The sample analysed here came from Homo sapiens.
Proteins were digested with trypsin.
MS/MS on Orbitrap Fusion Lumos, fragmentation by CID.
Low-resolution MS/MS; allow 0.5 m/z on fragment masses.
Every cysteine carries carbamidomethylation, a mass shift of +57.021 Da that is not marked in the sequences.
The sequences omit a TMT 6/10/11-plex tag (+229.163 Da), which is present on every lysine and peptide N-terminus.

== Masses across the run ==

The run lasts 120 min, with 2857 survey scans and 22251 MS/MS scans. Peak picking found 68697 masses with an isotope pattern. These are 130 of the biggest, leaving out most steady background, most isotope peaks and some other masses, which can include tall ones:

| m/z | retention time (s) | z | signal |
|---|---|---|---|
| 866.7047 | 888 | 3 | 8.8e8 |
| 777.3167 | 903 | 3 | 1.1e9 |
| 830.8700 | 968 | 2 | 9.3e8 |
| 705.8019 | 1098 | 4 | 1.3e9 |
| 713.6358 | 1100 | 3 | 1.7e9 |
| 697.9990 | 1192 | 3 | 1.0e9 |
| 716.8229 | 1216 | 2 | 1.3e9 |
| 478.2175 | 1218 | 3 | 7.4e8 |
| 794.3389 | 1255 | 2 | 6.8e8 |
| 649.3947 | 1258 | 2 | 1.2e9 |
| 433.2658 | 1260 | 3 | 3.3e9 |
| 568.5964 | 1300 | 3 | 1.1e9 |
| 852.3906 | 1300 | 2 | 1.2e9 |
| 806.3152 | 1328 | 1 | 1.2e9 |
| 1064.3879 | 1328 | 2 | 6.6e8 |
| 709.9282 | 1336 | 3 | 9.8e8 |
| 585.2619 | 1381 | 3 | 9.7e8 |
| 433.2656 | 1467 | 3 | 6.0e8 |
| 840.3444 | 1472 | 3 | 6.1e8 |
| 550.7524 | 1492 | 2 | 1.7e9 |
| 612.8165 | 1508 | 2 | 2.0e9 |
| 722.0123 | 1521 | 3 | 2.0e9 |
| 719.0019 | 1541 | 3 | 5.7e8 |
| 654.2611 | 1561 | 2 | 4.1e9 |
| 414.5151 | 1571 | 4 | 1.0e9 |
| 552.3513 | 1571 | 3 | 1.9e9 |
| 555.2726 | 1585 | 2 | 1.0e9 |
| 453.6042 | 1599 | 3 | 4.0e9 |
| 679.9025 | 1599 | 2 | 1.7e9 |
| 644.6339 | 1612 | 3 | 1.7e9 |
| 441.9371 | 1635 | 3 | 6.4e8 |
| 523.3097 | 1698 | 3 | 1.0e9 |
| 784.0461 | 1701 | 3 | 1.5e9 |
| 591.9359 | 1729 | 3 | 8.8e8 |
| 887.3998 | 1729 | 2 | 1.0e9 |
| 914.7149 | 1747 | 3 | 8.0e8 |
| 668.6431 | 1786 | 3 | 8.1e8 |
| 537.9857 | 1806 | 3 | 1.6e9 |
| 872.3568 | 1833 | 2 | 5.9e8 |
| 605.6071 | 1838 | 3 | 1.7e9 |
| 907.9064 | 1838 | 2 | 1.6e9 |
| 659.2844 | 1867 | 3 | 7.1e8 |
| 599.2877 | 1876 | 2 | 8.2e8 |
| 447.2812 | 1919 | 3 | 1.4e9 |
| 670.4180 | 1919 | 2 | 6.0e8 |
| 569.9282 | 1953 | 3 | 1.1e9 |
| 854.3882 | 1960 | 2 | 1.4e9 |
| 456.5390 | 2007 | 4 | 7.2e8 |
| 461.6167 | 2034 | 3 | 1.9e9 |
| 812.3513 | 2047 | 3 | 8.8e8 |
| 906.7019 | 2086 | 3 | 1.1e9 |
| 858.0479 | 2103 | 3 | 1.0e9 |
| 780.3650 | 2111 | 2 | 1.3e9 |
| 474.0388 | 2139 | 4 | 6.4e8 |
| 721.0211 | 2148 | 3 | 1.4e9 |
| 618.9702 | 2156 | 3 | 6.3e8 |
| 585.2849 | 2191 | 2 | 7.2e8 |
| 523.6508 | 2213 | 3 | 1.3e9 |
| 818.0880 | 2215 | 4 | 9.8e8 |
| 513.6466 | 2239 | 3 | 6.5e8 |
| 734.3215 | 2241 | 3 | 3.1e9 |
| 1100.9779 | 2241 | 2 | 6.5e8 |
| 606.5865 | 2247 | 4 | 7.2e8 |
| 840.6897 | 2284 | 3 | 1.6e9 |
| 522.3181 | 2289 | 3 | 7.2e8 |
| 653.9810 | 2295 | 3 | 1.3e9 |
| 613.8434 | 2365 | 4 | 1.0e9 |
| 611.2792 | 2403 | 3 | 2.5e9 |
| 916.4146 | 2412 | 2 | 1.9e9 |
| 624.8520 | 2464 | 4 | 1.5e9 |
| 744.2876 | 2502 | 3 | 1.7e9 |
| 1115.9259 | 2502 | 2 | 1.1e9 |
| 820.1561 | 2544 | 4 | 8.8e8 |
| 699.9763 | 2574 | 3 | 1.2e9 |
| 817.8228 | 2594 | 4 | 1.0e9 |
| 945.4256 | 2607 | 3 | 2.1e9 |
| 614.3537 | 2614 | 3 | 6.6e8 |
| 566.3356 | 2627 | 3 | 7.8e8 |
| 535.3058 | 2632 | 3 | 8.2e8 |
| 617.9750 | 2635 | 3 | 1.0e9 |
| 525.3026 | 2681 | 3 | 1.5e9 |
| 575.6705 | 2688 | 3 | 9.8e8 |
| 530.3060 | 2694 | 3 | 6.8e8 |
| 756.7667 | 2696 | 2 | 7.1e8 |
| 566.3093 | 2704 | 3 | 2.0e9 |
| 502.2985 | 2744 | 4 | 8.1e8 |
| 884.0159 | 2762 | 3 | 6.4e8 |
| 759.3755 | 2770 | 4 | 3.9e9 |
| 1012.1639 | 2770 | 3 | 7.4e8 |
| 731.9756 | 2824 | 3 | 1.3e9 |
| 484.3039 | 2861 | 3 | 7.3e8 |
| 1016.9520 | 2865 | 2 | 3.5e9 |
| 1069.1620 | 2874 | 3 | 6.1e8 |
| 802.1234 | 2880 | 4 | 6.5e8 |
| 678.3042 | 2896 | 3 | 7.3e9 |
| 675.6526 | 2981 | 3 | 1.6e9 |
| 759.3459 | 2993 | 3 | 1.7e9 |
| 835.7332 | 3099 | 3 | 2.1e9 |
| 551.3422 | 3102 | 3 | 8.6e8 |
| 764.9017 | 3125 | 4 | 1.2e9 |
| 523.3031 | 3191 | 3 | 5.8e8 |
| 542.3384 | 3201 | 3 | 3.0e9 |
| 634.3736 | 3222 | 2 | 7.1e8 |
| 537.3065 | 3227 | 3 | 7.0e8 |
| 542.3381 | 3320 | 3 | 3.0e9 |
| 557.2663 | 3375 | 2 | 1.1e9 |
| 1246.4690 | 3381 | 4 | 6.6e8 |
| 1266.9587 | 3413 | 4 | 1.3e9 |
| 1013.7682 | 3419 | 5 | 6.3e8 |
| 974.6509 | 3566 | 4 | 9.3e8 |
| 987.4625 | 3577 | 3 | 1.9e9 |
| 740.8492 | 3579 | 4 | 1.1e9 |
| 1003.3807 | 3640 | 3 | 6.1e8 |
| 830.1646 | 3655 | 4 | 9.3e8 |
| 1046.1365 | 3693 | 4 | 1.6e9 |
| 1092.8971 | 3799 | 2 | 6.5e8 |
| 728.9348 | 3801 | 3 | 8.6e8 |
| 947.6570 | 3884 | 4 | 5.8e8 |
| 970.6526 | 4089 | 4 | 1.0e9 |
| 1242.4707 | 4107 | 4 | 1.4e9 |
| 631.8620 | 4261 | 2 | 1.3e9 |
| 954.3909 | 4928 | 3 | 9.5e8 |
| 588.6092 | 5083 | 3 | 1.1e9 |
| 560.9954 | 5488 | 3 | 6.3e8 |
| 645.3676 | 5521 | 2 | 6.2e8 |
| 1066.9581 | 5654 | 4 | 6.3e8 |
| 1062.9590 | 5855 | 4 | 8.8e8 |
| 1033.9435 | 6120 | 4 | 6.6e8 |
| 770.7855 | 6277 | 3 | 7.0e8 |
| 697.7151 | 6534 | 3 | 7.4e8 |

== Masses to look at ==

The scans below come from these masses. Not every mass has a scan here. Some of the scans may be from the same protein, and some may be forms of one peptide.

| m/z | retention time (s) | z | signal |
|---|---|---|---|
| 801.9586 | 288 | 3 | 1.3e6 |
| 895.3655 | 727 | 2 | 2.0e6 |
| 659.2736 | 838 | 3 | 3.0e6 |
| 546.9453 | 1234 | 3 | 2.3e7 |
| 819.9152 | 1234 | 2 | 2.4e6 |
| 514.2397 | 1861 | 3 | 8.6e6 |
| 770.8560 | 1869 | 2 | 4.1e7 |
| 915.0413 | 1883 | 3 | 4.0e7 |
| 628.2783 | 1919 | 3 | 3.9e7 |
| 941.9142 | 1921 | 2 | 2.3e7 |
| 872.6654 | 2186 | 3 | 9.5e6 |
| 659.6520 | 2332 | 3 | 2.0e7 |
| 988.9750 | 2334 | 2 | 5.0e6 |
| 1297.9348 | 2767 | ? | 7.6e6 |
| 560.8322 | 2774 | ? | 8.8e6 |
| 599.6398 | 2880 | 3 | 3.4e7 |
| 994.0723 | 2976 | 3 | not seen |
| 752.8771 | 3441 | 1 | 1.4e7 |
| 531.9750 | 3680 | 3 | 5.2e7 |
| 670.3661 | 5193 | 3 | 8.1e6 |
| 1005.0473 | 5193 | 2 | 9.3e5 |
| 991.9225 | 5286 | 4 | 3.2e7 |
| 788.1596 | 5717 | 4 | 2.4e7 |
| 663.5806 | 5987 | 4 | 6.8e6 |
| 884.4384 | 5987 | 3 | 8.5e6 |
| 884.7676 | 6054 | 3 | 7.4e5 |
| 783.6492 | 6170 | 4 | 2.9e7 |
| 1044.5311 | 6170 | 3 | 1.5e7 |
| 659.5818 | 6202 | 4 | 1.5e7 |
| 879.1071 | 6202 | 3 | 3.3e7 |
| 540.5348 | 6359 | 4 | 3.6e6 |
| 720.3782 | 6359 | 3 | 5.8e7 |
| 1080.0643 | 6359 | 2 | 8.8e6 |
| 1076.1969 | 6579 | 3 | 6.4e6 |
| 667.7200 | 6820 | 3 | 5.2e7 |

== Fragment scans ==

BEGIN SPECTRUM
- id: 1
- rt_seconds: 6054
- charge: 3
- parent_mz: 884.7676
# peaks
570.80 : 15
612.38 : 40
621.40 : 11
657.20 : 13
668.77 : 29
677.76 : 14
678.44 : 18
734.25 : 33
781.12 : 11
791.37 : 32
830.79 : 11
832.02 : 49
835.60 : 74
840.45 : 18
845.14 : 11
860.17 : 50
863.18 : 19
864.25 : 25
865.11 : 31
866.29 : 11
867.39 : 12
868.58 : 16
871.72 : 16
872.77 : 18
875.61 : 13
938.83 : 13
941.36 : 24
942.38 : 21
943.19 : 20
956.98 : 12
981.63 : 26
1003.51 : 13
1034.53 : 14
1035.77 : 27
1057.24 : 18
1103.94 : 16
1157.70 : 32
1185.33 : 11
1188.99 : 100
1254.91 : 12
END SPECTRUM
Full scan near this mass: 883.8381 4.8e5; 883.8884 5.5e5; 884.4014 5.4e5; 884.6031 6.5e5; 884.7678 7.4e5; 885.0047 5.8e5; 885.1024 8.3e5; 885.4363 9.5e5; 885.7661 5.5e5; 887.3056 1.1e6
Rank 1: QGAIYHGLATLLN[Deamidated]QPS[Phospho]PMM[Oxidation]QR
Certainty: doubtful
Other candidates: QGAIYHGLATLLNQ[Deamidated]PS[Phospho]PMM[Oxidation]QR [doubtful]; QGAIYHGLATLLNQPS[Phospho]PMM[Oxidation]Q[Deamidated]R [doubtful]; QGAIYHGLATLLNQPS[Phospho]PMM[Oxidation]QR as its M+1 isotope [doubtful]
The 1 Da shift has two readings: isotope or deamidation.
Annotated peaks (best match): 845.14 y6; 1185.33 y9 +N[Deamidated]QP; 570.80 b9++; 621.40 b10++ +T; 677.76 b11++ +L; 734.25 b12++ +L; 868.58 y15-H2O++; 612.38 b10-H2O++

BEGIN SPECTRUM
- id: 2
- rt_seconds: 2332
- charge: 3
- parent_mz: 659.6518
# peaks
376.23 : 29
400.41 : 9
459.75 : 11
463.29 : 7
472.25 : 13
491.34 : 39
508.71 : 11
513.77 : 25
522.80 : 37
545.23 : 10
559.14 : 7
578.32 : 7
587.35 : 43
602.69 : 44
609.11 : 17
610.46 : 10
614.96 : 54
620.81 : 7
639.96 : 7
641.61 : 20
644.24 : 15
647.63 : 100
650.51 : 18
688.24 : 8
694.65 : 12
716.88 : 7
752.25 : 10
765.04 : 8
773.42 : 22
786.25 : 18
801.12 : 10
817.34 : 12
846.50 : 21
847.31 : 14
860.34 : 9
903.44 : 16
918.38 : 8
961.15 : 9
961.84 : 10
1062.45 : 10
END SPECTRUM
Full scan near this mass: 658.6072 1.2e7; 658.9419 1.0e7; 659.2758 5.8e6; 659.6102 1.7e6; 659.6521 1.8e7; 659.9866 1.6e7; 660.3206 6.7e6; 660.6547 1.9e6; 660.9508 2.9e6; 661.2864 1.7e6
Rank 1: SEVVESTTES[Phospho]QDK
Certainty: leaning
Other candidates: SEVVESTT[Phospho]ESQDK [doubtful]
Localization is not certain.
Annotated peaks (best match): 376.23 y1 +K; 491.34 y2 +D; 786.25 y4 +S[Phospho]Q; 508.71 y6++ +TE; 559.14 y7++ +T; 602.69 y8++ +S; 716.88 y10++ +VE; 545.23 b3 +SEV; 644.24 b4 +V; 773.42 b5 +E; 860.34 b6 +S; 1062.45 b8 +TT; 688.24 y4-H3PO4; 817.34 y5-H3PO4; 918.38 y6-H3PO4; 459.75 y6-H3PO4++; 472.25 b7-H2O++; 522.80 b8-H2O++; 587.35 b9-H2O++; 694.65 b11-H3PO4++; 752.25 b12-H3PO4++

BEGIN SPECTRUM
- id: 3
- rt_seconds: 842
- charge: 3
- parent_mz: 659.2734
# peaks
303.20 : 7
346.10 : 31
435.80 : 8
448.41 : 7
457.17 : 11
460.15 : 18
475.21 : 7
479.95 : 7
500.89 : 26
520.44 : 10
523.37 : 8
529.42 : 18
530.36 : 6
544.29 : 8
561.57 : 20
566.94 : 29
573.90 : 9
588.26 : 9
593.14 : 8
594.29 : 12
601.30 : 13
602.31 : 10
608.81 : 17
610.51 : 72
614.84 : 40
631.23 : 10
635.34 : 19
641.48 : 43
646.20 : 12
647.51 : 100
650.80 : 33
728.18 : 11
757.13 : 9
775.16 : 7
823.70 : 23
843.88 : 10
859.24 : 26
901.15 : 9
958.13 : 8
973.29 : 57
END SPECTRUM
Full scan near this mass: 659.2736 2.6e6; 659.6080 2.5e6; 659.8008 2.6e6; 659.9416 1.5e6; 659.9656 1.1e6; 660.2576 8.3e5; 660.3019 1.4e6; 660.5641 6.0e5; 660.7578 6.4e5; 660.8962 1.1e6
Rank 1: VDDSPSTSGGSS[Phospho]DGDQR
Certainty: tentative
Other candidates: VDDSPSTSGGS[Phospho]SDGDQR [doubtful]; VDDSPSTS[Phospho]GGSSDGDQR [doubtful]
Localization is not certain.
Annotated peaks (best match): 303.20 y2 +QR; 475.21 y4 +GD; 757.13 y6 +S[Phospho]D; 958.13 y9 +GGS; 479.95 y9++; 523.37 y10++ +S; 573.90 y11++ +T; 646.20 b4; 566.94 b10++; 610.51 b11++ +S; 457.17 y4-H2O; 775.16 y16-H3PO4++; 500.89 b8-H2O++; 529.42 b9-H2O++; 601.30 b11-H2O++; 901.15 y8 or b16++

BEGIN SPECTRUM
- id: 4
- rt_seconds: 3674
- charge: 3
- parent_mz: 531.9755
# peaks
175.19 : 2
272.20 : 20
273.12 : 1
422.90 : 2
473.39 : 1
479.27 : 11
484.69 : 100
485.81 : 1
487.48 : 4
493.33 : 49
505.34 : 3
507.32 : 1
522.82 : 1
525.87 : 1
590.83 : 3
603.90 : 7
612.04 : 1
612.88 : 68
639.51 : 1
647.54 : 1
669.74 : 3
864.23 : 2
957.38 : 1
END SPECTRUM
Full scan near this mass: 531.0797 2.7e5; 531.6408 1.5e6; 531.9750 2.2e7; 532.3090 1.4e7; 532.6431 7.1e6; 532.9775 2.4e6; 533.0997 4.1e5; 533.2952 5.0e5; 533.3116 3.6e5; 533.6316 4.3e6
Rank 1: KGSLLPTS[Phospho]PR
Certainty: fairly confident
Other candidates: nothing close
Annotated peaks: 272.20 y2 +PR; 422.90 b4++; 479.27 b5++ +L; 612.88 b8-H3PO4++

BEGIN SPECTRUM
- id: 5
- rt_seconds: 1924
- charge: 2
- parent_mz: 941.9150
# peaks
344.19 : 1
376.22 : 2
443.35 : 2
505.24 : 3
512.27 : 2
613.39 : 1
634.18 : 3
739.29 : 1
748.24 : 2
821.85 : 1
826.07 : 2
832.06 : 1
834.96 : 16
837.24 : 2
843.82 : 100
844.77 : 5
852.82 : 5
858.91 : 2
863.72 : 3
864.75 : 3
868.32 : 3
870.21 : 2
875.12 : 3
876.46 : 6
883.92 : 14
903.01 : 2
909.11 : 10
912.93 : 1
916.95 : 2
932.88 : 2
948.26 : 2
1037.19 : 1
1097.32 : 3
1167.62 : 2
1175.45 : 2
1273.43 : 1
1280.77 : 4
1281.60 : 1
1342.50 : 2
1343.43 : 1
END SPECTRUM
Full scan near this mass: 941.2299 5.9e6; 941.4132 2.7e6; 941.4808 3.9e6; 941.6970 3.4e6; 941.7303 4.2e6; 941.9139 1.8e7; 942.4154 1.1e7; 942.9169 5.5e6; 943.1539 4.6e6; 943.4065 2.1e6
Rank 1: NVS[Phospho]TGS[Phospho]AENEEK
Certainty: fairly confident
Other candidates: nothing close
Annotated peaks: 376.22 y1 +K; 505.24 y2 +E; 634.18 y3 +E; 748.24 y4 +N; 948.26 y6 +AE; 443.35 b2 +NV; 1097.32 y7-H2O; 1175.45 y9-H3PO4; 1342.50 y10-H3PO4; 512.27 b3-H3PO4; 613.39 b4-H3PO4; 837.24 b6-H3PO4; 1037.19 b8-H3PO4; 1343.43 y10-H3PO4 13C

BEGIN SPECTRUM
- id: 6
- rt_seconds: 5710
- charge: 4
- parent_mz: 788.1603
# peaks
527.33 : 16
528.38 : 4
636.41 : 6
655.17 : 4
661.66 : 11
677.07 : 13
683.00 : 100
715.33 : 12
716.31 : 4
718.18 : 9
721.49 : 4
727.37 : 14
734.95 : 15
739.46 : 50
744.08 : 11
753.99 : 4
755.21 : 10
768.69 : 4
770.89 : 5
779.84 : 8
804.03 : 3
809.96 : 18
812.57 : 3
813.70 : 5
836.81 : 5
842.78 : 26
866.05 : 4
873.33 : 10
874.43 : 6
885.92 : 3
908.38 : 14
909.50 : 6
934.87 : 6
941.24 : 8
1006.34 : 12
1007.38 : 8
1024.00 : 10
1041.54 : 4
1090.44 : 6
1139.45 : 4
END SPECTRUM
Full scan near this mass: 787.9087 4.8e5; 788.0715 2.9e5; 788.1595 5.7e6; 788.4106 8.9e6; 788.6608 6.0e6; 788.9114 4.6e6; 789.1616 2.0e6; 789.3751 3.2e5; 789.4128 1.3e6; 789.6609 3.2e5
Rank 1: SLLGDSAPTLHLNKGT[Phospho]PSQS[Phospho]PVVGR
Certainty: leaning
Other candidates: SLLGDSAPTLHLNKGT[Phospho]PS[Phospho]QSPVVGR [doubtful]
Localization is not certain.
Annotated peaks (best match): 527.33 y5; 1006.34 y9; 715.33 b5; 873.33 b7 +SA; 661.66 b11++; 718.18 b12++ +L; 908.38 y9-H3PO4; 866.05 y14-H3PO4++; 1041.54 y17-H3PO4++; 1024.00 b16-H3PO4++; 683.00 b16-H3PO4+++; 727.37 y17+++ or y18-H3PO4+++; 528.38 y5 13C; 716.31 b5 13C; 874.43 b7 13C; 1007.38 y9 13C

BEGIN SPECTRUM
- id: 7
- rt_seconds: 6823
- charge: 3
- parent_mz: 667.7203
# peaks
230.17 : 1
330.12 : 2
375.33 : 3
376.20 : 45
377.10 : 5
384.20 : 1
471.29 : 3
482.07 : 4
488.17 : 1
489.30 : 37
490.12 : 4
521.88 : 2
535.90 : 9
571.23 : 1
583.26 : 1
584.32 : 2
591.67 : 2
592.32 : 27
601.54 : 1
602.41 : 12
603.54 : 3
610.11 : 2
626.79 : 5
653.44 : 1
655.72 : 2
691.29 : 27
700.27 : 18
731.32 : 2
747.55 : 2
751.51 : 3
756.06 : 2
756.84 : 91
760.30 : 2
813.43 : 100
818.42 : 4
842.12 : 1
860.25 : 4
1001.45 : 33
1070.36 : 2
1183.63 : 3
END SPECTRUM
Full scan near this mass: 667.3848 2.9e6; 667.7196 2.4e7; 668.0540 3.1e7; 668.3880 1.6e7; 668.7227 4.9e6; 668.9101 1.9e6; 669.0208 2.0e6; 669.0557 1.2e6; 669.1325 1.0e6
Rank 1: AT[Phospho]PPPSPLLSELLK
Certainty: leaning
Other candidates: ATPPPS[Phospho]PLLSELLK [doubtful]
Localization is not certain.
Annotated peaks (best match): 376.20 y1 +K; 489.30 y2 +L; 602.41 y3 +L; 818.42 y5 +SE; 482.07 b2 +AT[Phospho]; 860.25 b6; 1070.36 b8 +PL; 535.90 b8++; 1183.63 b9 +L; 592.32 b9++; 700.27 b11++ +SE; 756.84 b12++ +L; 813.43 b13++ +L; 471.29 y2-H2O; 584.32 y3-H2O; 751.51 y12-H2O++; 384.20 b2-H3PO4; 626.79 b10-H2O++; 691.29 b11-H2O++; 377.10 y1 13C; 490.12 y2 13C; 603.54 y3 13C

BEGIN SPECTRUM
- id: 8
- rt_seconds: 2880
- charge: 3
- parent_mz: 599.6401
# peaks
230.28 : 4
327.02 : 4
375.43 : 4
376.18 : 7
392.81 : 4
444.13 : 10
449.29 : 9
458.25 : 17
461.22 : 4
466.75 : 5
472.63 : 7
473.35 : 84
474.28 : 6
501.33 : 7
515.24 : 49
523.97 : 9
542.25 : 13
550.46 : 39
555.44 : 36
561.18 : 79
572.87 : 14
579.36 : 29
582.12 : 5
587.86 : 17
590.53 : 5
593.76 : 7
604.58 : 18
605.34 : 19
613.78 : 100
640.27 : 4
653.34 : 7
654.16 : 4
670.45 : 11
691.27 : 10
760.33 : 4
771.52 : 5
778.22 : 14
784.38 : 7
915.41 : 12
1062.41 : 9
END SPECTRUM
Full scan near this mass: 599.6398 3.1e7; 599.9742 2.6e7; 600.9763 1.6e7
Rank 1: FNISSHNQS[Phospho]PK
Certainty: confident
Other candidates: nothing close
Annotated peaks: 376.18 y1 +K; 473.35 y2 +P; 640.27 y3 +S[Phospho]; 691.27 b4; 778.22 b5 +S; 915.41 b6 +H; 458.25 b6++; 515.24 b7++ +N; 579.36 b8++ +Q; 542.25 y3-H3PO4; 670.45 y4-H3PO4; 784.38 y5-H3PO4; 461.22 y6-H3PO4++; 501.33 y6-H2O++; 760.33 b5-H2O; 449.29 b6-H2O++; 613.78 b9-H3PO4++; 604.58 y9-H3PO4++ or b3; 593.76 precursor-H2O+++

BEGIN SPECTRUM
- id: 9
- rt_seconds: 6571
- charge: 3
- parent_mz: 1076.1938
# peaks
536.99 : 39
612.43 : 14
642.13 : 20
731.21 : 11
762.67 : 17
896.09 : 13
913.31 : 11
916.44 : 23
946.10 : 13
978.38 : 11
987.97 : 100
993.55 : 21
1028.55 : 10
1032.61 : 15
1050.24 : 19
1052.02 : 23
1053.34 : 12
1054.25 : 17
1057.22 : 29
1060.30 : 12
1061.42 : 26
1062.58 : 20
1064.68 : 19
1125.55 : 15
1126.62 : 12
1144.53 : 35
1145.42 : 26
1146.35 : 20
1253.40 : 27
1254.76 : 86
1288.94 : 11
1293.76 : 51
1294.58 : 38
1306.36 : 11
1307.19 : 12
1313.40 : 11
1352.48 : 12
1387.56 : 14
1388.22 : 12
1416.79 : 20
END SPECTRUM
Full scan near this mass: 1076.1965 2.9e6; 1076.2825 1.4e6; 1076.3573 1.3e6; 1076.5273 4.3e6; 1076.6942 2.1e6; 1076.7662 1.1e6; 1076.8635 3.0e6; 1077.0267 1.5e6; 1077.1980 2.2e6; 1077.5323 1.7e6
Rank 1: LPTAPFGCAPGTSFLQVT[Phospho]PPTSQNTTAR
Certainty: doubtful
Other candidates: LPTAPFGCAPGTSFLQVTPPTS[Phospho]QNTTAR [doubtful]; LPTAPFGCAPGTSFLQVTPPTSQNTT[Phospho]AR [doubtful]; LPTAPFGCAPGTSFLQVTPPTSQNT[Phospho]TAR [doubtful]
Localization is not certain.
Annotated peaks (best match): 536.99 y10++; 1253.40 y11 +T[Phospho]; 1352.48 y12 +V; 993.55 y18++; 612.43 b4; 913.31 b7 +PFG; 1144.53 b9 +CA; 987.97 b17++; 1254.76 y12-H3PO4; 1028.55 y20-H3PO4++; 1145.42 b9 13C

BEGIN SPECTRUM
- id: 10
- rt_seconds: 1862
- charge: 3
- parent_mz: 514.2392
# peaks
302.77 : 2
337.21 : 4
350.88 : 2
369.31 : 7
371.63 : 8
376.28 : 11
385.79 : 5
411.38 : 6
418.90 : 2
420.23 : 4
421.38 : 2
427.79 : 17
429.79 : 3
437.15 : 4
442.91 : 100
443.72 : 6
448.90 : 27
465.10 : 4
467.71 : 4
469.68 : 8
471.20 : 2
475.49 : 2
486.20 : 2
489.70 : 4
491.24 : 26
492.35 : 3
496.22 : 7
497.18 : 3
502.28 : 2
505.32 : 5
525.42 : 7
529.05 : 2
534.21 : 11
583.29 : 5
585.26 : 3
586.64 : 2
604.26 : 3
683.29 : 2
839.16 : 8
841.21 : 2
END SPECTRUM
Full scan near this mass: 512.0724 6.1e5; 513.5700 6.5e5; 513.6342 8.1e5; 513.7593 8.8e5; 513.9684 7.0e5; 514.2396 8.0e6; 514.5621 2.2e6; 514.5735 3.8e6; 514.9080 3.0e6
Rank 1: SAS[Phospho]QSS[Phospho]LDK
Certainty: doubtful
Other candidates: S[Phospho]ASQSS[Phospho]LDK [doubtful]; S[Phospho]ASQS[Phospho]SLDK [doubtful]; SAS[Phospho]QS[Phospho]SLDK [doubtful]
Localization is not certain.
Annotated peaks (best match): 376.28 y1 +K; 491.24 y2 +D; 429.79 y5++ +SS[Phospho]L; 683.29 b4; 585.26 b4-H3PO4; 839.16 b6-H3PO4; 420.23 b6-H3PO4++; 534.21 b8-H3PO4++; 492.35 y2 13C

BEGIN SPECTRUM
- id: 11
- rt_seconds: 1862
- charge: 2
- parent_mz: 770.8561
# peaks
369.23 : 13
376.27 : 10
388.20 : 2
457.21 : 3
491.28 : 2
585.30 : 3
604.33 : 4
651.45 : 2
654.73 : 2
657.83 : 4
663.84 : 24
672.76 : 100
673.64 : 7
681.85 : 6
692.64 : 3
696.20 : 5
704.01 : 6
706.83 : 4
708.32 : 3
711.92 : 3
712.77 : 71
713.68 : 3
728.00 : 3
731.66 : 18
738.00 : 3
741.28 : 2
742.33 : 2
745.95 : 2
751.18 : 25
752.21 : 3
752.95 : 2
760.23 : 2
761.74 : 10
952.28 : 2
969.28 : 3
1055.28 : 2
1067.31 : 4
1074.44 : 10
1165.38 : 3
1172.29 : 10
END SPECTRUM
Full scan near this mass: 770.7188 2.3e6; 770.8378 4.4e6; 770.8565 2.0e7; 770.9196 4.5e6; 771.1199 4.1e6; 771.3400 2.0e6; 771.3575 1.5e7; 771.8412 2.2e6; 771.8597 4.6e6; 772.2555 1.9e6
Rank 1: SAS[Phospho]QSS[Phospho]LDK
Certainty: tentative
Other candidates: SAS[Phospho]QS[Phospho]SLDK [doubtful]
Localization is not certain.
Annotated peaks (best match): 376.27 y1 +K; 491.28 y2 +D; 604.33 y3 +L; 388.20 b2 +SA; 1165.38 b8; 969.28 y6-NH3; 457.21 b3-H3PO4; 585.30 b4-H3PO4; 952.28 b7-H3PO4; 1067.31 b8-H3PO4; 761.74 precursor-H2O++

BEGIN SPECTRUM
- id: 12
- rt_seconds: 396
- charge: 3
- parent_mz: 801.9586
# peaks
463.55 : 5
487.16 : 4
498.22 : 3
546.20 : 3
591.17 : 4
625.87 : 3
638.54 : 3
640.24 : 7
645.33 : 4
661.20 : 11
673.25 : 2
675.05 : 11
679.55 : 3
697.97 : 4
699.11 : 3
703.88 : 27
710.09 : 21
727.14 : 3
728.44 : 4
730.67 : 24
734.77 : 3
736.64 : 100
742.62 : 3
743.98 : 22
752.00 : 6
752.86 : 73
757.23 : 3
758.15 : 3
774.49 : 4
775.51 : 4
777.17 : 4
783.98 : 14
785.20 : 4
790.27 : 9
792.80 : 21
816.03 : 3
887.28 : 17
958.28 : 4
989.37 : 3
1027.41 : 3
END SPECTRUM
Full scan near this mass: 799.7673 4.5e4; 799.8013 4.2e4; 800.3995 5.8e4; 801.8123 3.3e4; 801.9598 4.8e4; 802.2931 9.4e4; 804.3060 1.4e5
Rank 1: unassigned

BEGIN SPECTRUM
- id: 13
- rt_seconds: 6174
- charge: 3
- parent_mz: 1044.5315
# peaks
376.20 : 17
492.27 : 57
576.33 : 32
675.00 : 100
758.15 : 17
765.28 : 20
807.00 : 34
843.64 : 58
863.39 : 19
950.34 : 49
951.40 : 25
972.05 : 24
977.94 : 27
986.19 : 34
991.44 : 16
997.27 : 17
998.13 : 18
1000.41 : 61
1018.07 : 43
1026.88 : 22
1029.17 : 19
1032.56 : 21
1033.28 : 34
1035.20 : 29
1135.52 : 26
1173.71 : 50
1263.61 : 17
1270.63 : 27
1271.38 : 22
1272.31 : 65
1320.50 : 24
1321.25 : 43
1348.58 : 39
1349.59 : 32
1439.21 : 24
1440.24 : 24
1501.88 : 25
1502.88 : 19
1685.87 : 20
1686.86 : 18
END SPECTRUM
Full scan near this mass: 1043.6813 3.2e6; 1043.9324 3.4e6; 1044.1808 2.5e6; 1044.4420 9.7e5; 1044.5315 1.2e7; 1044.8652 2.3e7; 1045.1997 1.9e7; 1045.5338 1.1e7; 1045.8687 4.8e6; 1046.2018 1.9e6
Rank 1: FDGSENRPFS[Phospho]PSPLNNISSTVTVK
Certainty: leaning
Other candidates: FDGSENRPFSPS[Phospho]PLNNISSTVTVK [doubtful]; FDGS[Phospho]ENRPFSPSPLNNISSTVTVK [doubtful]
Localization is not certain.
Annotated peaks (best match): 376.20 y1 +K; 576.33 y3 +TV; 863.39 y6 +STV; 950.34 y7 +S; 1501.88 y12; 1685.87 y14 +PS; 843.64 y14++; 1000.41 y16++ +FS[Phospho]; 492.27 b2 +FD; 765.28 b5 +GSE; 977.94 b15++; 991.44 y16-H2O++; 1348.58 b10-H3PO4; 807.00 b12-H2O++; 986.19 b16-H3PO4++; 675.00 b10-H3PO4++ or y4; 1035.20 b16++ or b7; 1135.52 b18++ or y19-H3PO4++; 951.40 y7 13C; 1349.59 b10-H3PO4 13C; 1502.88 y12 13C; 1686.86 y14 13C

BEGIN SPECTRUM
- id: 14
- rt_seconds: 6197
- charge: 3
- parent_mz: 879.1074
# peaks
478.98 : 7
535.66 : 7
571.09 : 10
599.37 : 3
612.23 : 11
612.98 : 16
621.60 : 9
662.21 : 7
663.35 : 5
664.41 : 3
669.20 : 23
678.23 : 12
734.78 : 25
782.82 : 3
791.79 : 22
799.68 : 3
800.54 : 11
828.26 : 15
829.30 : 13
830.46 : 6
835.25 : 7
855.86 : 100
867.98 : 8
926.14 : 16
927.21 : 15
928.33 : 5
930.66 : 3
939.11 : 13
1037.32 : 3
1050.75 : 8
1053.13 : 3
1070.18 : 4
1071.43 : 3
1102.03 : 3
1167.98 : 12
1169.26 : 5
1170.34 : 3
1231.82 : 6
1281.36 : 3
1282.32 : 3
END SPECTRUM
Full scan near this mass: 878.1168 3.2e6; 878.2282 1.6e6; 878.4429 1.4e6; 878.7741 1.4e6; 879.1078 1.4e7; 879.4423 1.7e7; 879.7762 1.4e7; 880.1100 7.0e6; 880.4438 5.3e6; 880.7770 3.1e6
Rank 1: QGAIYHGLATLLNQPS[Phospho]PMMQR
Certainty: confident
Other candidates: nothing close
Annotated peaks: 662.21 y5; 926.14 y7 +PS[Phospho]; 1281.36 y10 +LNQ; 599.37 b4; 621.60 b10++; 678.23 b11++ +L; 855.86 b14++ +LNQ; 828.26 y7-H3PO4; 1037.32 y8-NH3; 1070.18 y9-H3PO4; 612.23 b10-H2O++; 571.09 b9++ or a4; 669.20 b11-H2O++ or b11-NH3++; 734.78 y13-H3PO4++ or b12++; 791.79 b13++ or y14-H3PO4++

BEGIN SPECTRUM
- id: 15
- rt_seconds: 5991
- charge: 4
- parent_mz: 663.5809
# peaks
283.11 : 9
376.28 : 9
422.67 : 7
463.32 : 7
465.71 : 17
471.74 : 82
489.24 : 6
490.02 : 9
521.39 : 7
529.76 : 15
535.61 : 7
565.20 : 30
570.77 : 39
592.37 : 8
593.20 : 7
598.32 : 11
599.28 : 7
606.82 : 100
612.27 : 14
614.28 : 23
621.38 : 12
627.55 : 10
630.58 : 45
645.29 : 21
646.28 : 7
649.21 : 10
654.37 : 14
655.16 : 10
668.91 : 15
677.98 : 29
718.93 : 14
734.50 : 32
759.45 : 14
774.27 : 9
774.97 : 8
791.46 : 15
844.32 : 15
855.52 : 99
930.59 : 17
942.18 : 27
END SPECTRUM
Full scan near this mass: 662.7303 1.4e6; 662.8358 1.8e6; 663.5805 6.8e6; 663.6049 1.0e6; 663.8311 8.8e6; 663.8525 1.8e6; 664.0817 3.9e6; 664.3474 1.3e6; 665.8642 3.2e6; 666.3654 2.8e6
Compared with scan 14, the neutral mass is about 15.99 Da heavier. Shared peaks include that scan's b10++, b11++ and b14++. Moved by the same mass: scan 14's y7 to 942.18.
Rank 1: QGAIYHGLATLLNQPS[Phospho]PM[Oxidation]MQR
Certainty: tentative
Other candidates: QGAIYHGLATLLNQPS[Phospho]PMM[Oxidation]QR [tentative]
Localization is not certain.
Annotated peaks (best match): 942.18 y7; 471.74 y7++; 649.21 y10++ +LNQ; 630.58 y16+++; 570.77 b9++; 621.38 b10++ +T; 677.98 b11++ +L; 734.50 b12++ +L; 791.46 b13++ +N; 855.52 b14++ +Q; 844.32 y7-H3PO4; 422.67 y7-H3PO4++; 668.91 b11-H2O++

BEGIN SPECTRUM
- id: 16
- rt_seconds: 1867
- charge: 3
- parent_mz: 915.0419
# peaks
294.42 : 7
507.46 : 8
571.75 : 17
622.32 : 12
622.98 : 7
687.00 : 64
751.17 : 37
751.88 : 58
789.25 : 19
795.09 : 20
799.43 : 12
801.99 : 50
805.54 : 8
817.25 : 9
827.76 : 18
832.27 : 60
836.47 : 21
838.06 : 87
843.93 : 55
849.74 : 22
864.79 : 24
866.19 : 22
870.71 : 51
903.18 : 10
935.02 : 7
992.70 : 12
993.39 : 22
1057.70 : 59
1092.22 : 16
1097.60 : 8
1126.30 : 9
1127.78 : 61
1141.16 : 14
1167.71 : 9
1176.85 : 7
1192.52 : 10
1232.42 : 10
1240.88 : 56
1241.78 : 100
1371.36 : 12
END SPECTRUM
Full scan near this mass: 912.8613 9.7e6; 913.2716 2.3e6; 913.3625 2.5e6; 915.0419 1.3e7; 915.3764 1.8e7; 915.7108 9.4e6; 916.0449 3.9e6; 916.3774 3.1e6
Rank 1: unidentified

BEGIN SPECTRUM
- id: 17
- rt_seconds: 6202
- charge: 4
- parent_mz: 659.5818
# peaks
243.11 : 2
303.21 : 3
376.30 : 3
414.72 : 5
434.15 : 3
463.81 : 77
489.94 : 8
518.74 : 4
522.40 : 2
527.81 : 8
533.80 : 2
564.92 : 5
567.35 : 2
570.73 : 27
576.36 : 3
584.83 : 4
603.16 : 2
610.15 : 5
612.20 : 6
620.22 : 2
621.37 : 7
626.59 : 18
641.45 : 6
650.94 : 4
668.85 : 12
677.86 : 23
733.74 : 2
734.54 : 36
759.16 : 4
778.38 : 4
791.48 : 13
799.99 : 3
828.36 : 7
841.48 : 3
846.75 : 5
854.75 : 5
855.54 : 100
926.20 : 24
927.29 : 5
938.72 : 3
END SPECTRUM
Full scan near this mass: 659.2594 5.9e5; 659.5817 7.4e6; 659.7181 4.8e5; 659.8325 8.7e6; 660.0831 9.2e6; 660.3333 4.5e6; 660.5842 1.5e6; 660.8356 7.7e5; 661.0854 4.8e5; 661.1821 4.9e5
The same neutral mass as scan 14, in a different charge state and at about the same time. Shared peaks include scan 14's b10++, b11++, b14++ and y7.
Rank 1: QGAIYHGLATLLNQPS[Phospho]PMMQR
Certainty: confident
Other candidates: nothing close
Annotated peaks: 303.21 y2 +QR; 434.15 y3 +M; 926.20 y7; 463.81 y7++; 527.81 y8++ +Q; 584.83 y9++ +N; 641.45 y10++ +L; 570.73 b9++; 621.37 b10++ +T; 677.86 b11++ +L; 734.54 b12++ +L; 855.54 b14++ +NQ; 828.36 y7-H3PO4; 414.72 y7-H3PO4++; 668.85 b11-H2O++; 938.72 b16-H3PO4++; 791.48 b13++ or y14-H3PO4++; 927.29 y7 13C

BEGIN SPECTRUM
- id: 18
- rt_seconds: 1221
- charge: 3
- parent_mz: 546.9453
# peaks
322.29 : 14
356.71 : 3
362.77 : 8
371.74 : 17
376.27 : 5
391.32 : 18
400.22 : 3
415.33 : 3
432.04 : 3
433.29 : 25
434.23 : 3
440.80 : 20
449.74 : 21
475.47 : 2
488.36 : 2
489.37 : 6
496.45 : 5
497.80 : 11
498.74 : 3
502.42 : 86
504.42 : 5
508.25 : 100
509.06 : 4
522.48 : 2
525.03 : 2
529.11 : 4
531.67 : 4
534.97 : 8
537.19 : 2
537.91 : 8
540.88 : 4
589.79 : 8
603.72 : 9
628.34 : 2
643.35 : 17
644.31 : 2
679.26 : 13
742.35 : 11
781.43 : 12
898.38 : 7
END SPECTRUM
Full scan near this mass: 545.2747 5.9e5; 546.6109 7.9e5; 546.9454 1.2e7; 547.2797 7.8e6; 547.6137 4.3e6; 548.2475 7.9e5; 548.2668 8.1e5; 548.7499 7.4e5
Rank 1: SHSSNSS[Phospho]PIGK
Certainty: fairly confident
Other candidates: nothing close
Annotated peaks: 376.27 y1 +K; 433.29 y2 +G; 643.35 y4 +PI; 322.29 y4++; 628.34 b4; 742.35 b5 +N; 371.74 b5++; 603.72 b9++; 356.71 y5-H3PO4++; 400.22 y6-H3PO4++; 898.38 b7-H3PO4; 434.23 y2 13C; 644.31 y4 13C

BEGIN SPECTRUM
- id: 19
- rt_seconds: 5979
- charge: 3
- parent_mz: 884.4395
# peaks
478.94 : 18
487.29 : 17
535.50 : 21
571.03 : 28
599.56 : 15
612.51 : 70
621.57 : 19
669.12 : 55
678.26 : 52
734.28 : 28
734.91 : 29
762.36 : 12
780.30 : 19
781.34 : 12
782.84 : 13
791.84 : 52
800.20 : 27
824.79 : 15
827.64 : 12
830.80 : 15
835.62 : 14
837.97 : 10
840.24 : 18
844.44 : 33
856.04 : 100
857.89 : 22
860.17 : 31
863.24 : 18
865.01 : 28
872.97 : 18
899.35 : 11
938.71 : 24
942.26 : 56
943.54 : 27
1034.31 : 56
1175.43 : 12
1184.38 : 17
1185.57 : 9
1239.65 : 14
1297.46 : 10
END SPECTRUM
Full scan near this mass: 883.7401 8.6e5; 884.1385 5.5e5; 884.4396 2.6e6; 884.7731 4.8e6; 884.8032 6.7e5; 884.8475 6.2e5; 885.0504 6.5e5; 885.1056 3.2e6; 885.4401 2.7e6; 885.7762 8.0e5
Compared with scan 14, this peptide measures about 16.00 Da heavier. The peaks in common include scan 14's b4 and b10++. Moved by the same mass: scan 14's y5 to 678.26, y7 to 942.26, y10 to 1297.46.
Rank 1: QGAIYHGLATLLNQPS[Phospho]PMM[Oxidation]QR
Certainty: tentative
Other candidates: QGAIYHGLATLLNQPS[Phospho]PM[Oxidation]MQR [tentative]
Localization is not certain.
Annotated peaks (best match): 678.26 y5; 942.26 y7 +PS[Phospho]; 1184.38 y9 +NQ; 1297.46 y10 +L; 599.56 b4; 762.36 b5 +Y; 899.35 b6 +H; 478.94 b7++ +G; 535.50 b8++ +L; 571.03 b9++ +A; 621.57 b10++ +T; 734.91 b12++ +LL; 1175.43 b19++; 844.44 y7-H3PO4; 612.51 b10-H2O++; 669.12 b11-H2O++; 938.71 b16-H3PO4++; 791.84 y13++ or b13++; 1185.57 y9 13C

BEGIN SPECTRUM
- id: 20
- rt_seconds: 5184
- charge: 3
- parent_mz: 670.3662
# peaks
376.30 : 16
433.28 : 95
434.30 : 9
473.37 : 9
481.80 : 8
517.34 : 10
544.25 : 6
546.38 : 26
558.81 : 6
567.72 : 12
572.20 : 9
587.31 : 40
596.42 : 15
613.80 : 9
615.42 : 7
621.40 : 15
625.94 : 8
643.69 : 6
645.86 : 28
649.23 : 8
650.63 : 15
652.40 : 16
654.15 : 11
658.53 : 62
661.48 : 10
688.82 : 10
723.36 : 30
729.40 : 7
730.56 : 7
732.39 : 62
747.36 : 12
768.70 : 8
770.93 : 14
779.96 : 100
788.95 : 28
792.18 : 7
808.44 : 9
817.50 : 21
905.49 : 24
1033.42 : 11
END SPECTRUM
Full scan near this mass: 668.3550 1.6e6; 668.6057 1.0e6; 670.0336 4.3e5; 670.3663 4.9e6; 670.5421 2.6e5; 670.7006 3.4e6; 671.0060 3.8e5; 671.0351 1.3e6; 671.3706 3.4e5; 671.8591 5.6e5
Rank 1: AS[Phospho]PNLIGATGANSLGK
Certainty: confident
Other candidates: nothing close
Annotated peaks: 376.30 y1 +K; 433.28 y2 +G; 546.38 y3 +L; 747.36 y5 +NS; 905.49 b6; 1033.42 b8 +GA; 517.34 b8++; 567.72 b9++ +T; 596.42 b10++ +G; 688.82 b12++ +AN; 732.39 b13++ +S; 788.95 b14++ +L; 817.50 b15++ +G; 615.42 y4-H2O; 729.40 y5-H2O; 558.81 b9-H2O++; 587.31 b10-H2O++; 779.96 b14-H2O++; 768.70 b15-H3PO4++; 808.44 b15-H2O++; 723.36 b13-H2O++ or y13++; 434.30 y2 13C

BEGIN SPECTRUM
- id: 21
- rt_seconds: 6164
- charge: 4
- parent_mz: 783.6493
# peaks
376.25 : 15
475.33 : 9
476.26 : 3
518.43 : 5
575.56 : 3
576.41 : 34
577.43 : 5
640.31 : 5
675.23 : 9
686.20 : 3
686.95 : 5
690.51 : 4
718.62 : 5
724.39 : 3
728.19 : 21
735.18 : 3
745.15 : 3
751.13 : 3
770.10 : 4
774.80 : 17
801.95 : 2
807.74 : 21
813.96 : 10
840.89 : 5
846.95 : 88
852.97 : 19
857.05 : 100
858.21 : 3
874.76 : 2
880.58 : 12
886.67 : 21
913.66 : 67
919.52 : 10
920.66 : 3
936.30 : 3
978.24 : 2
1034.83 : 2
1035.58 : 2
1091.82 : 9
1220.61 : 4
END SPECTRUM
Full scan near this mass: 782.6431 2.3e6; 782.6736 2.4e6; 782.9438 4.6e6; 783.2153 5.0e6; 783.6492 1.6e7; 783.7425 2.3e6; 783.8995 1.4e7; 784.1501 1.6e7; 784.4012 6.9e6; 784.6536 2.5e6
Rank 1: FDGSENRPFSPS[Phospho]PLNNISSTVTVK
Certainty: tentative
Other candidates: FDGSENRPFS[Phospho]PSPLNNISSTVTVK [doubtful]
Localization is not certain.
Annotated peaks (best match): 376.25 y1 +K; 475.33 y2 +V; 576.41 y3 +T; 675.23 y4 +V; 919.52 y23+++; 1035.58 b7; 518.43 b7++; 640.31 b9++ +PF; 978.24 b15++; 1091.82 b17++ +NI; 476.26 y2 13C; 577.43 y3 13C

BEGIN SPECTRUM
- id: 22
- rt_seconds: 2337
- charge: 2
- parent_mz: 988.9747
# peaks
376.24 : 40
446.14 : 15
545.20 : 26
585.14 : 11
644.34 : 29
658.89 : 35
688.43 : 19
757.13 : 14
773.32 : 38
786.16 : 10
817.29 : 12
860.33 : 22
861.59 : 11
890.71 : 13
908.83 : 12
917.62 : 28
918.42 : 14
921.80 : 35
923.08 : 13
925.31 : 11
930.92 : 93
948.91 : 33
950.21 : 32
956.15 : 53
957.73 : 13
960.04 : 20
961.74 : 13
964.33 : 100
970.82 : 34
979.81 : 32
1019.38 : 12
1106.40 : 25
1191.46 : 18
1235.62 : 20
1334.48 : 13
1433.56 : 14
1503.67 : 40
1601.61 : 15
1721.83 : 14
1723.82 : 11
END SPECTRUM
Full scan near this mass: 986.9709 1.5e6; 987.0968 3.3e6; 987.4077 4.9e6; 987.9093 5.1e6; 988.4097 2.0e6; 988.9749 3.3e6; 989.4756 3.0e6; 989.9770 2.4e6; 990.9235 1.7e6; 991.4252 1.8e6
Rank 1: SEVVESTTES[Phospho]QDK
Certainty: confident
Other candidates: nothing close
Annotated peaks: 376.24 y1 +K; 786.16 y4 +S[Phospho]QD; 446.14 b2 +SE; 545.20 b3 +V; 644.34 b4 +V; 773.32 b5 +E; 860.33 b6 +S; 1191.46 b9 +TTE; 1601.61 b12 +S[Phospho]QD; 688.43 y4-H3PO4; 817.29 y5-H3PO4; 1019.38 y7-H3PO4; 1106.40 y8-H3PO4; 1235.62 y9-H3PO4; 1334.48 y10-H3PO4; 1433.56 y11-H3PO4; 1503.67 b12-H3PO4; 979.81 precursor-H2O++

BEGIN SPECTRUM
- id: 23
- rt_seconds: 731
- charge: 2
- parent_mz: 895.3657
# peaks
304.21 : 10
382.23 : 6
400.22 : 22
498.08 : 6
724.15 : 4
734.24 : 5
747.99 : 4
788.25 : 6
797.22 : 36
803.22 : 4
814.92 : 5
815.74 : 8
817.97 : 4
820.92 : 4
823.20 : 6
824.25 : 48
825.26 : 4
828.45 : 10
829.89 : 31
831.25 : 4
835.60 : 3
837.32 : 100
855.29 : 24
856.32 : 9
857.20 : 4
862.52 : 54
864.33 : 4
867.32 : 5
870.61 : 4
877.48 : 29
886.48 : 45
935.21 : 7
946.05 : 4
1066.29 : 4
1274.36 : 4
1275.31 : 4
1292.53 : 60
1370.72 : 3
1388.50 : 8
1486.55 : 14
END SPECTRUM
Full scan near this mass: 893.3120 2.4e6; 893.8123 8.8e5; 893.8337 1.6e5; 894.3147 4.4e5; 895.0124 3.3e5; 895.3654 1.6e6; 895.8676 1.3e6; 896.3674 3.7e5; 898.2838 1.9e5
Rank 1: TS[Phospho]PEMSNSNNDER
Certainty: fairly confident
Other candidates: nothing close
Annotated peaks: 304.21 y2 +ER; 734.24 y6; 935.21 y8 +SN; 1066.29 y9 +M; 1292.53 y11 +PE; 498.08 b2 +TS[Phospho]; 724.15 b4 +PE; 855.29 b5 +M; 1486.55 b11; 831.25 y7-NH3; 1274.36 y11-H2O; 400.22 b2-H3PO4; 837.32 b5-H2O; 1388.50 b11-H3PO4; 886.48 precursor-H2O++; 856.32 b5 13C; 1275.31 y11-H2O 13C

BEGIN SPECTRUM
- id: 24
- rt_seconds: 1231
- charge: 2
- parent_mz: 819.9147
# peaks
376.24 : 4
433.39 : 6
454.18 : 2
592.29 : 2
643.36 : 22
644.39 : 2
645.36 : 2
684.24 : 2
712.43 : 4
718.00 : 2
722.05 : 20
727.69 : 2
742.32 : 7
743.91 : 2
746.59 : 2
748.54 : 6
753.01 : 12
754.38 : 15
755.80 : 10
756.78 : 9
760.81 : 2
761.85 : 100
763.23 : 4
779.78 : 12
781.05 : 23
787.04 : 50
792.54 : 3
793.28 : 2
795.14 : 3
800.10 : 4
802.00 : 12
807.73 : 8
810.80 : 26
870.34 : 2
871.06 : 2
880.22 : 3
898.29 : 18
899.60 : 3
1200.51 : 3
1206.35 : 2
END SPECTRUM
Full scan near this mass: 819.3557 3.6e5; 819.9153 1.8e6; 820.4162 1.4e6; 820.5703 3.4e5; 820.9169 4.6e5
Same neutral mass as scan 18, in a different charge state and at about the same time. The peaks in common include scan 18's b5, y1, y2 and y4.
Rank 1: SHSSNSS[Phospho]PIGK
Certainty: confident
Other candidates: nothing close
Annotated peaks: 376.24 y1 +K; 433.39 y2 +G; 643.36 y4 +PI; 454.18 b2 +SH; 742.32 b5 +SSN; 1206.35 b9; 712.43 y5-H3PO4; 793.28 y5-NH3; 898.29 b7-H3PO4; 810.80 precursor-H2O++; 644.39 y4 13C

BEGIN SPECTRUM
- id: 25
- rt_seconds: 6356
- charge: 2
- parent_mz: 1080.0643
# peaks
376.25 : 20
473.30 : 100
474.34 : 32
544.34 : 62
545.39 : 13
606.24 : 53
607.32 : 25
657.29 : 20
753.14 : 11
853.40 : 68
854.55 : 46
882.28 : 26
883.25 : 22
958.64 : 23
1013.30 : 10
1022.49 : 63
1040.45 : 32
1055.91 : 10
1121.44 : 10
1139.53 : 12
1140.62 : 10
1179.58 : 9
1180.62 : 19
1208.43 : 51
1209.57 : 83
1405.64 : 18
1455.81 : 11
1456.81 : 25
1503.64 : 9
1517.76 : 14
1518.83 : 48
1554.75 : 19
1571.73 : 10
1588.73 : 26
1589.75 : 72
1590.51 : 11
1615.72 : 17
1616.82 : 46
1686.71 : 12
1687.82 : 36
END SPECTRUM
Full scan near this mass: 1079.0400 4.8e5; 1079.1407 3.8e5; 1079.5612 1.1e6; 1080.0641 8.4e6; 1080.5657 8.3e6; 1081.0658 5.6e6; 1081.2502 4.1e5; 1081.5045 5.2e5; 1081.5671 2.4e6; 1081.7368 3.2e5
Rank 1: NFDFEGSLS[Phospho]PVIAPK
Certainty: confident
Other candidates: nothing close
Annotated peaks: 376.25 y1 +K; 473.30 y2 +P; 544.34 y3 +A; 657.29 y4 +I; 853.40 y6 +PV; 606.24 b3 +NFD; 753.14 b4 +F; 882.28 b5 +E; 1139.53 b8 +GSL; 1615.72 b12; 1686.71 b13 +A; 1179.58 y10-H3PO4; 1455.81 y12-H3PO4; 1121.44 b8-H2O; 1208.43 b9-H3PO4; 1517.76 b12-H3PO4; 1588.73 b13-H3PO4; 474.34 y2 13C; 545.39 y3 13C; 607.32 b3 13C; 854.55 y6 13C; 1140.62 b8 13C

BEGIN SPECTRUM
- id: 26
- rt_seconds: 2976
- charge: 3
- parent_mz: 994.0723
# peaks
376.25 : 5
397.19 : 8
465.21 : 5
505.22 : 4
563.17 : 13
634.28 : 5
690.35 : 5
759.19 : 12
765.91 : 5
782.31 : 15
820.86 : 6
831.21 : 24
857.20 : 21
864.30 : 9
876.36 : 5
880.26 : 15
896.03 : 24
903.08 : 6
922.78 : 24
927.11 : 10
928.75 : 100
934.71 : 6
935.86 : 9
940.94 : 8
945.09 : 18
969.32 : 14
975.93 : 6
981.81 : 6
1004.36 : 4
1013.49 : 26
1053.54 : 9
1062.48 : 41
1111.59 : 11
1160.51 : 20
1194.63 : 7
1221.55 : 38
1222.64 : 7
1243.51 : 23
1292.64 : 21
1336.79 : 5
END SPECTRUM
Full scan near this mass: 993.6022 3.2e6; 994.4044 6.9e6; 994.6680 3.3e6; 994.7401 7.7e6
Rank 1: S[Phospho]PS[Phospho]PVPQEEHS[Phospho]DPEMTEEEK
Certainty: confident
Other candidates: nothing close
Annotated peaks: 376.25 y1 +K; 505.22 y2 +E; 634.28 y3 +E; 864.30 y5 +TE; 1221.55 y8 +PEM; 1336.79 y9 +D; 820.86 y11++ +HS[Phospho]; 1062.48 y15++; 1160.51 y17++ +PV; 1292.64 y19++ +PS[Phospho]; 397.19 b1 +S[Phospho]; 857.20 b5; 928.75 b13++; 876.36 y12-H2O++; 940.94 y13-H2O++; 1013.49 y15-H3PO4++; 1053.54 y15-H2O++; 1111.59 y17-H3PO4++; 1243.51 y19-H3PO4++; 563.17 b3-H3PO4; 759.19 b5-H3PO4; 690.35 b10-H3PO4++; 831.21 b12-H3PO4++; 880.26 b12++ or b13-H3PO4++; 1222.64 y8 13C

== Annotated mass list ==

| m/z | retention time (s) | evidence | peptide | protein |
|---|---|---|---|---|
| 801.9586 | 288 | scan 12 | not assigned | - |
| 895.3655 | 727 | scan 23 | TS[Phospho]PEMSNSNNDER | RIF1 |
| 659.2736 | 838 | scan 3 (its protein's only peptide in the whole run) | VDDSPSTSGGSS[Phospho]DGDQR (site uncertain) | UBE2E2 (rests on one peptide) |
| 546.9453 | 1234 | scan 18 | SHSSNSS[Phospho]PIGK | RIF1 |
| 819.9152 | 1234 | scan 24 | SHSSNSS[Phospho]PIGK | RIF1 |
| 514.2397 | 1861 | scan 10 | SAS[Phospho]QSS[Phospho]LDK (site uncertain) | SPAG9 |
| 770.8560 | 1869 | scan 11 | SAS[Phospho]QSS[Phospho]LDK (site uncertain) | SPAG9 |
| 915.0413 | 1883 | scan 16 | not assigned | - |
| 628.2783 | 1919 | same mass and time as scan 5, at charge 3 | NVS[Phospho]TGS[Phospho]AENEEK | SPAG9 |
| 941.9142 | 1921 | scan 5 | NVS[Phospho]TGS[Phospho]AENEEK | SPAG9 |
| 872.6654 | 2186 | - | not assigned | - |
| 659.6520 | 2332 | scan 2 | SEVVESTTES[Phospho]QDK (site uncertain) | RIF1 |
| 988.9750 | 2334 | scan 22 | SEVVESTTES[Phospho]QDK | RIF1 |
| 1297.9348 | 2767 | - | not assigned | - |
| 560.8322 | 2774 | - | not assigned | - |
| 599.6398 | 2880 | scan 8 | FNISSHNQS[Phospho]PK | ANAPC1 |
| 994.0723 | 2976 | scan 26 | S[Phospho]PS[Phospho]PVPQEEHS[Phospho]DPEMTEEEK | PNISR |
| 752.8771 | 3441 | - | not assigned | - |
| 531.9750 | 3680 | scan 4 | KGSLLPTS[Phospho]PR | BRD8 (or a close relative) |
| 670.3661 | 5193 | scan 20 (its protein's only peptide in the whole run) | AS[Phospho]PNLIGATGANSLGK | MEF2A (rests on one peptide) |
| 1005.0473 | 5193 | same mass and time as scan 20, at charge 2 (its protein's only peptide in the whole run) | AS[Phospho]PNLIGATGANSLGK | MEF2A (rests on one peptide) |
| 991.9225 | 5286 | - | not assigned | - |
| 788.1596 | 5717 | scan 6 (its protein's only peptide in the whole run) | SLLGDSAPTLHLNKGT[Phospho]PSQS[Phospho]PVVGR (uncertain) | AGFG1, if the peptide is right (rests on one peptide) |
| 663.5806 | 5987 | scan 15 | QGAIYHGLATLLNQPS[Phospho]PM[Oxidation]MQR (site uncertain) | AFDN |
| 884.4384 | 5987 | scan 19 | QGAIYHGLATLLNQPS[Phospho]PMM[Oxidation]QR (site uncertain) | AFDN |
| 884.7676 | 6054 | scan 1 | QGAIYHGLATLLN[Deamidated]QPS[Phospho]PMM[Oxidation]QR (only a guess) | AFDN, if the peptide is right |
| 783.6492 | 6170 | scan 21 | FDGSENRPFSPS[Phospho]PLNNISSTVTVK (site uncertain) | RIF1 |
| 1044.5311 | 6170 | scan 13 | FDGSENRPFS[Phospho]PSPLNNISSTVTVK (site uncertain) | RIF1 |
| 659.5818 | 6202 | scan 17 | QGAIYHGLATLLNQPS[Phospho]PMMQR | AFDN |
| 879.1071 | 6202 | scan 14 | QGAIYHGLATLLNQPS[Phospho]PMMQR | AFDN |
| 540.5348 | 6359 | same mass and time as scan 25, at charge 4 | NFDFEGSLS[Phospho]PVIAPK | ANAPC1 |
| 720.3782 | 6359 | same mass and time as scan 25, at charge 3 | NFDFEGSLS[Phospho]PVIAPK | ANAPC1 |
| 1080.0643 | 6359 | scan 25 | NFDFEGSLS[Phospho]PVIAPK | ANAPC1 |
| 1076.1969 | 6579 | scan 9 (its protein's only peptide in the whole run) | LPTAPFGCAPGTSFLQVT[Phospho]PPTSQNTTAR (only a guess) | ZNF280C, if the peptide is right (rests on one peptide) |
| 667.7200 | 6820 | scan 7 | AT[Phospho]PPPSPLLSELLK (site uncertain) | BRD8 (or a close relative) |

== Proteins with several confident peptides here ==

- Scans 2, 13, 18, 21, 22, 23 and 24: 4 peptides of Telomere-associated protein RIF1 (RIF1, Q5UIP0). These scans cover residues 1161-1173, 1227-1250, 1422-1434 and 2228-2238 of its 2472 residues.
- Scans 4 and 7: 2 peptides of Isoform 2 of Bromodomain-containing protein 8 (BRD8, Q9H0E9-2). These scans cover residues 263-286 of its 951 residues. Each could also come from a close relative.
- Scans 5, 10 and 11: 2 peptides of C-Jun-amino-terminal kinase-interacting protein 4 (SPAG9, O60271). These scans cover residues 327-338 and 728-736 of its 1321 residues.
- Scans 8 and 25: 2 peptides of Anaphase-promoting complex subunit 1 (ANAPC1, Q9H1A4). These scans cover residues 369-379 and 680-694 of its 1944 residues.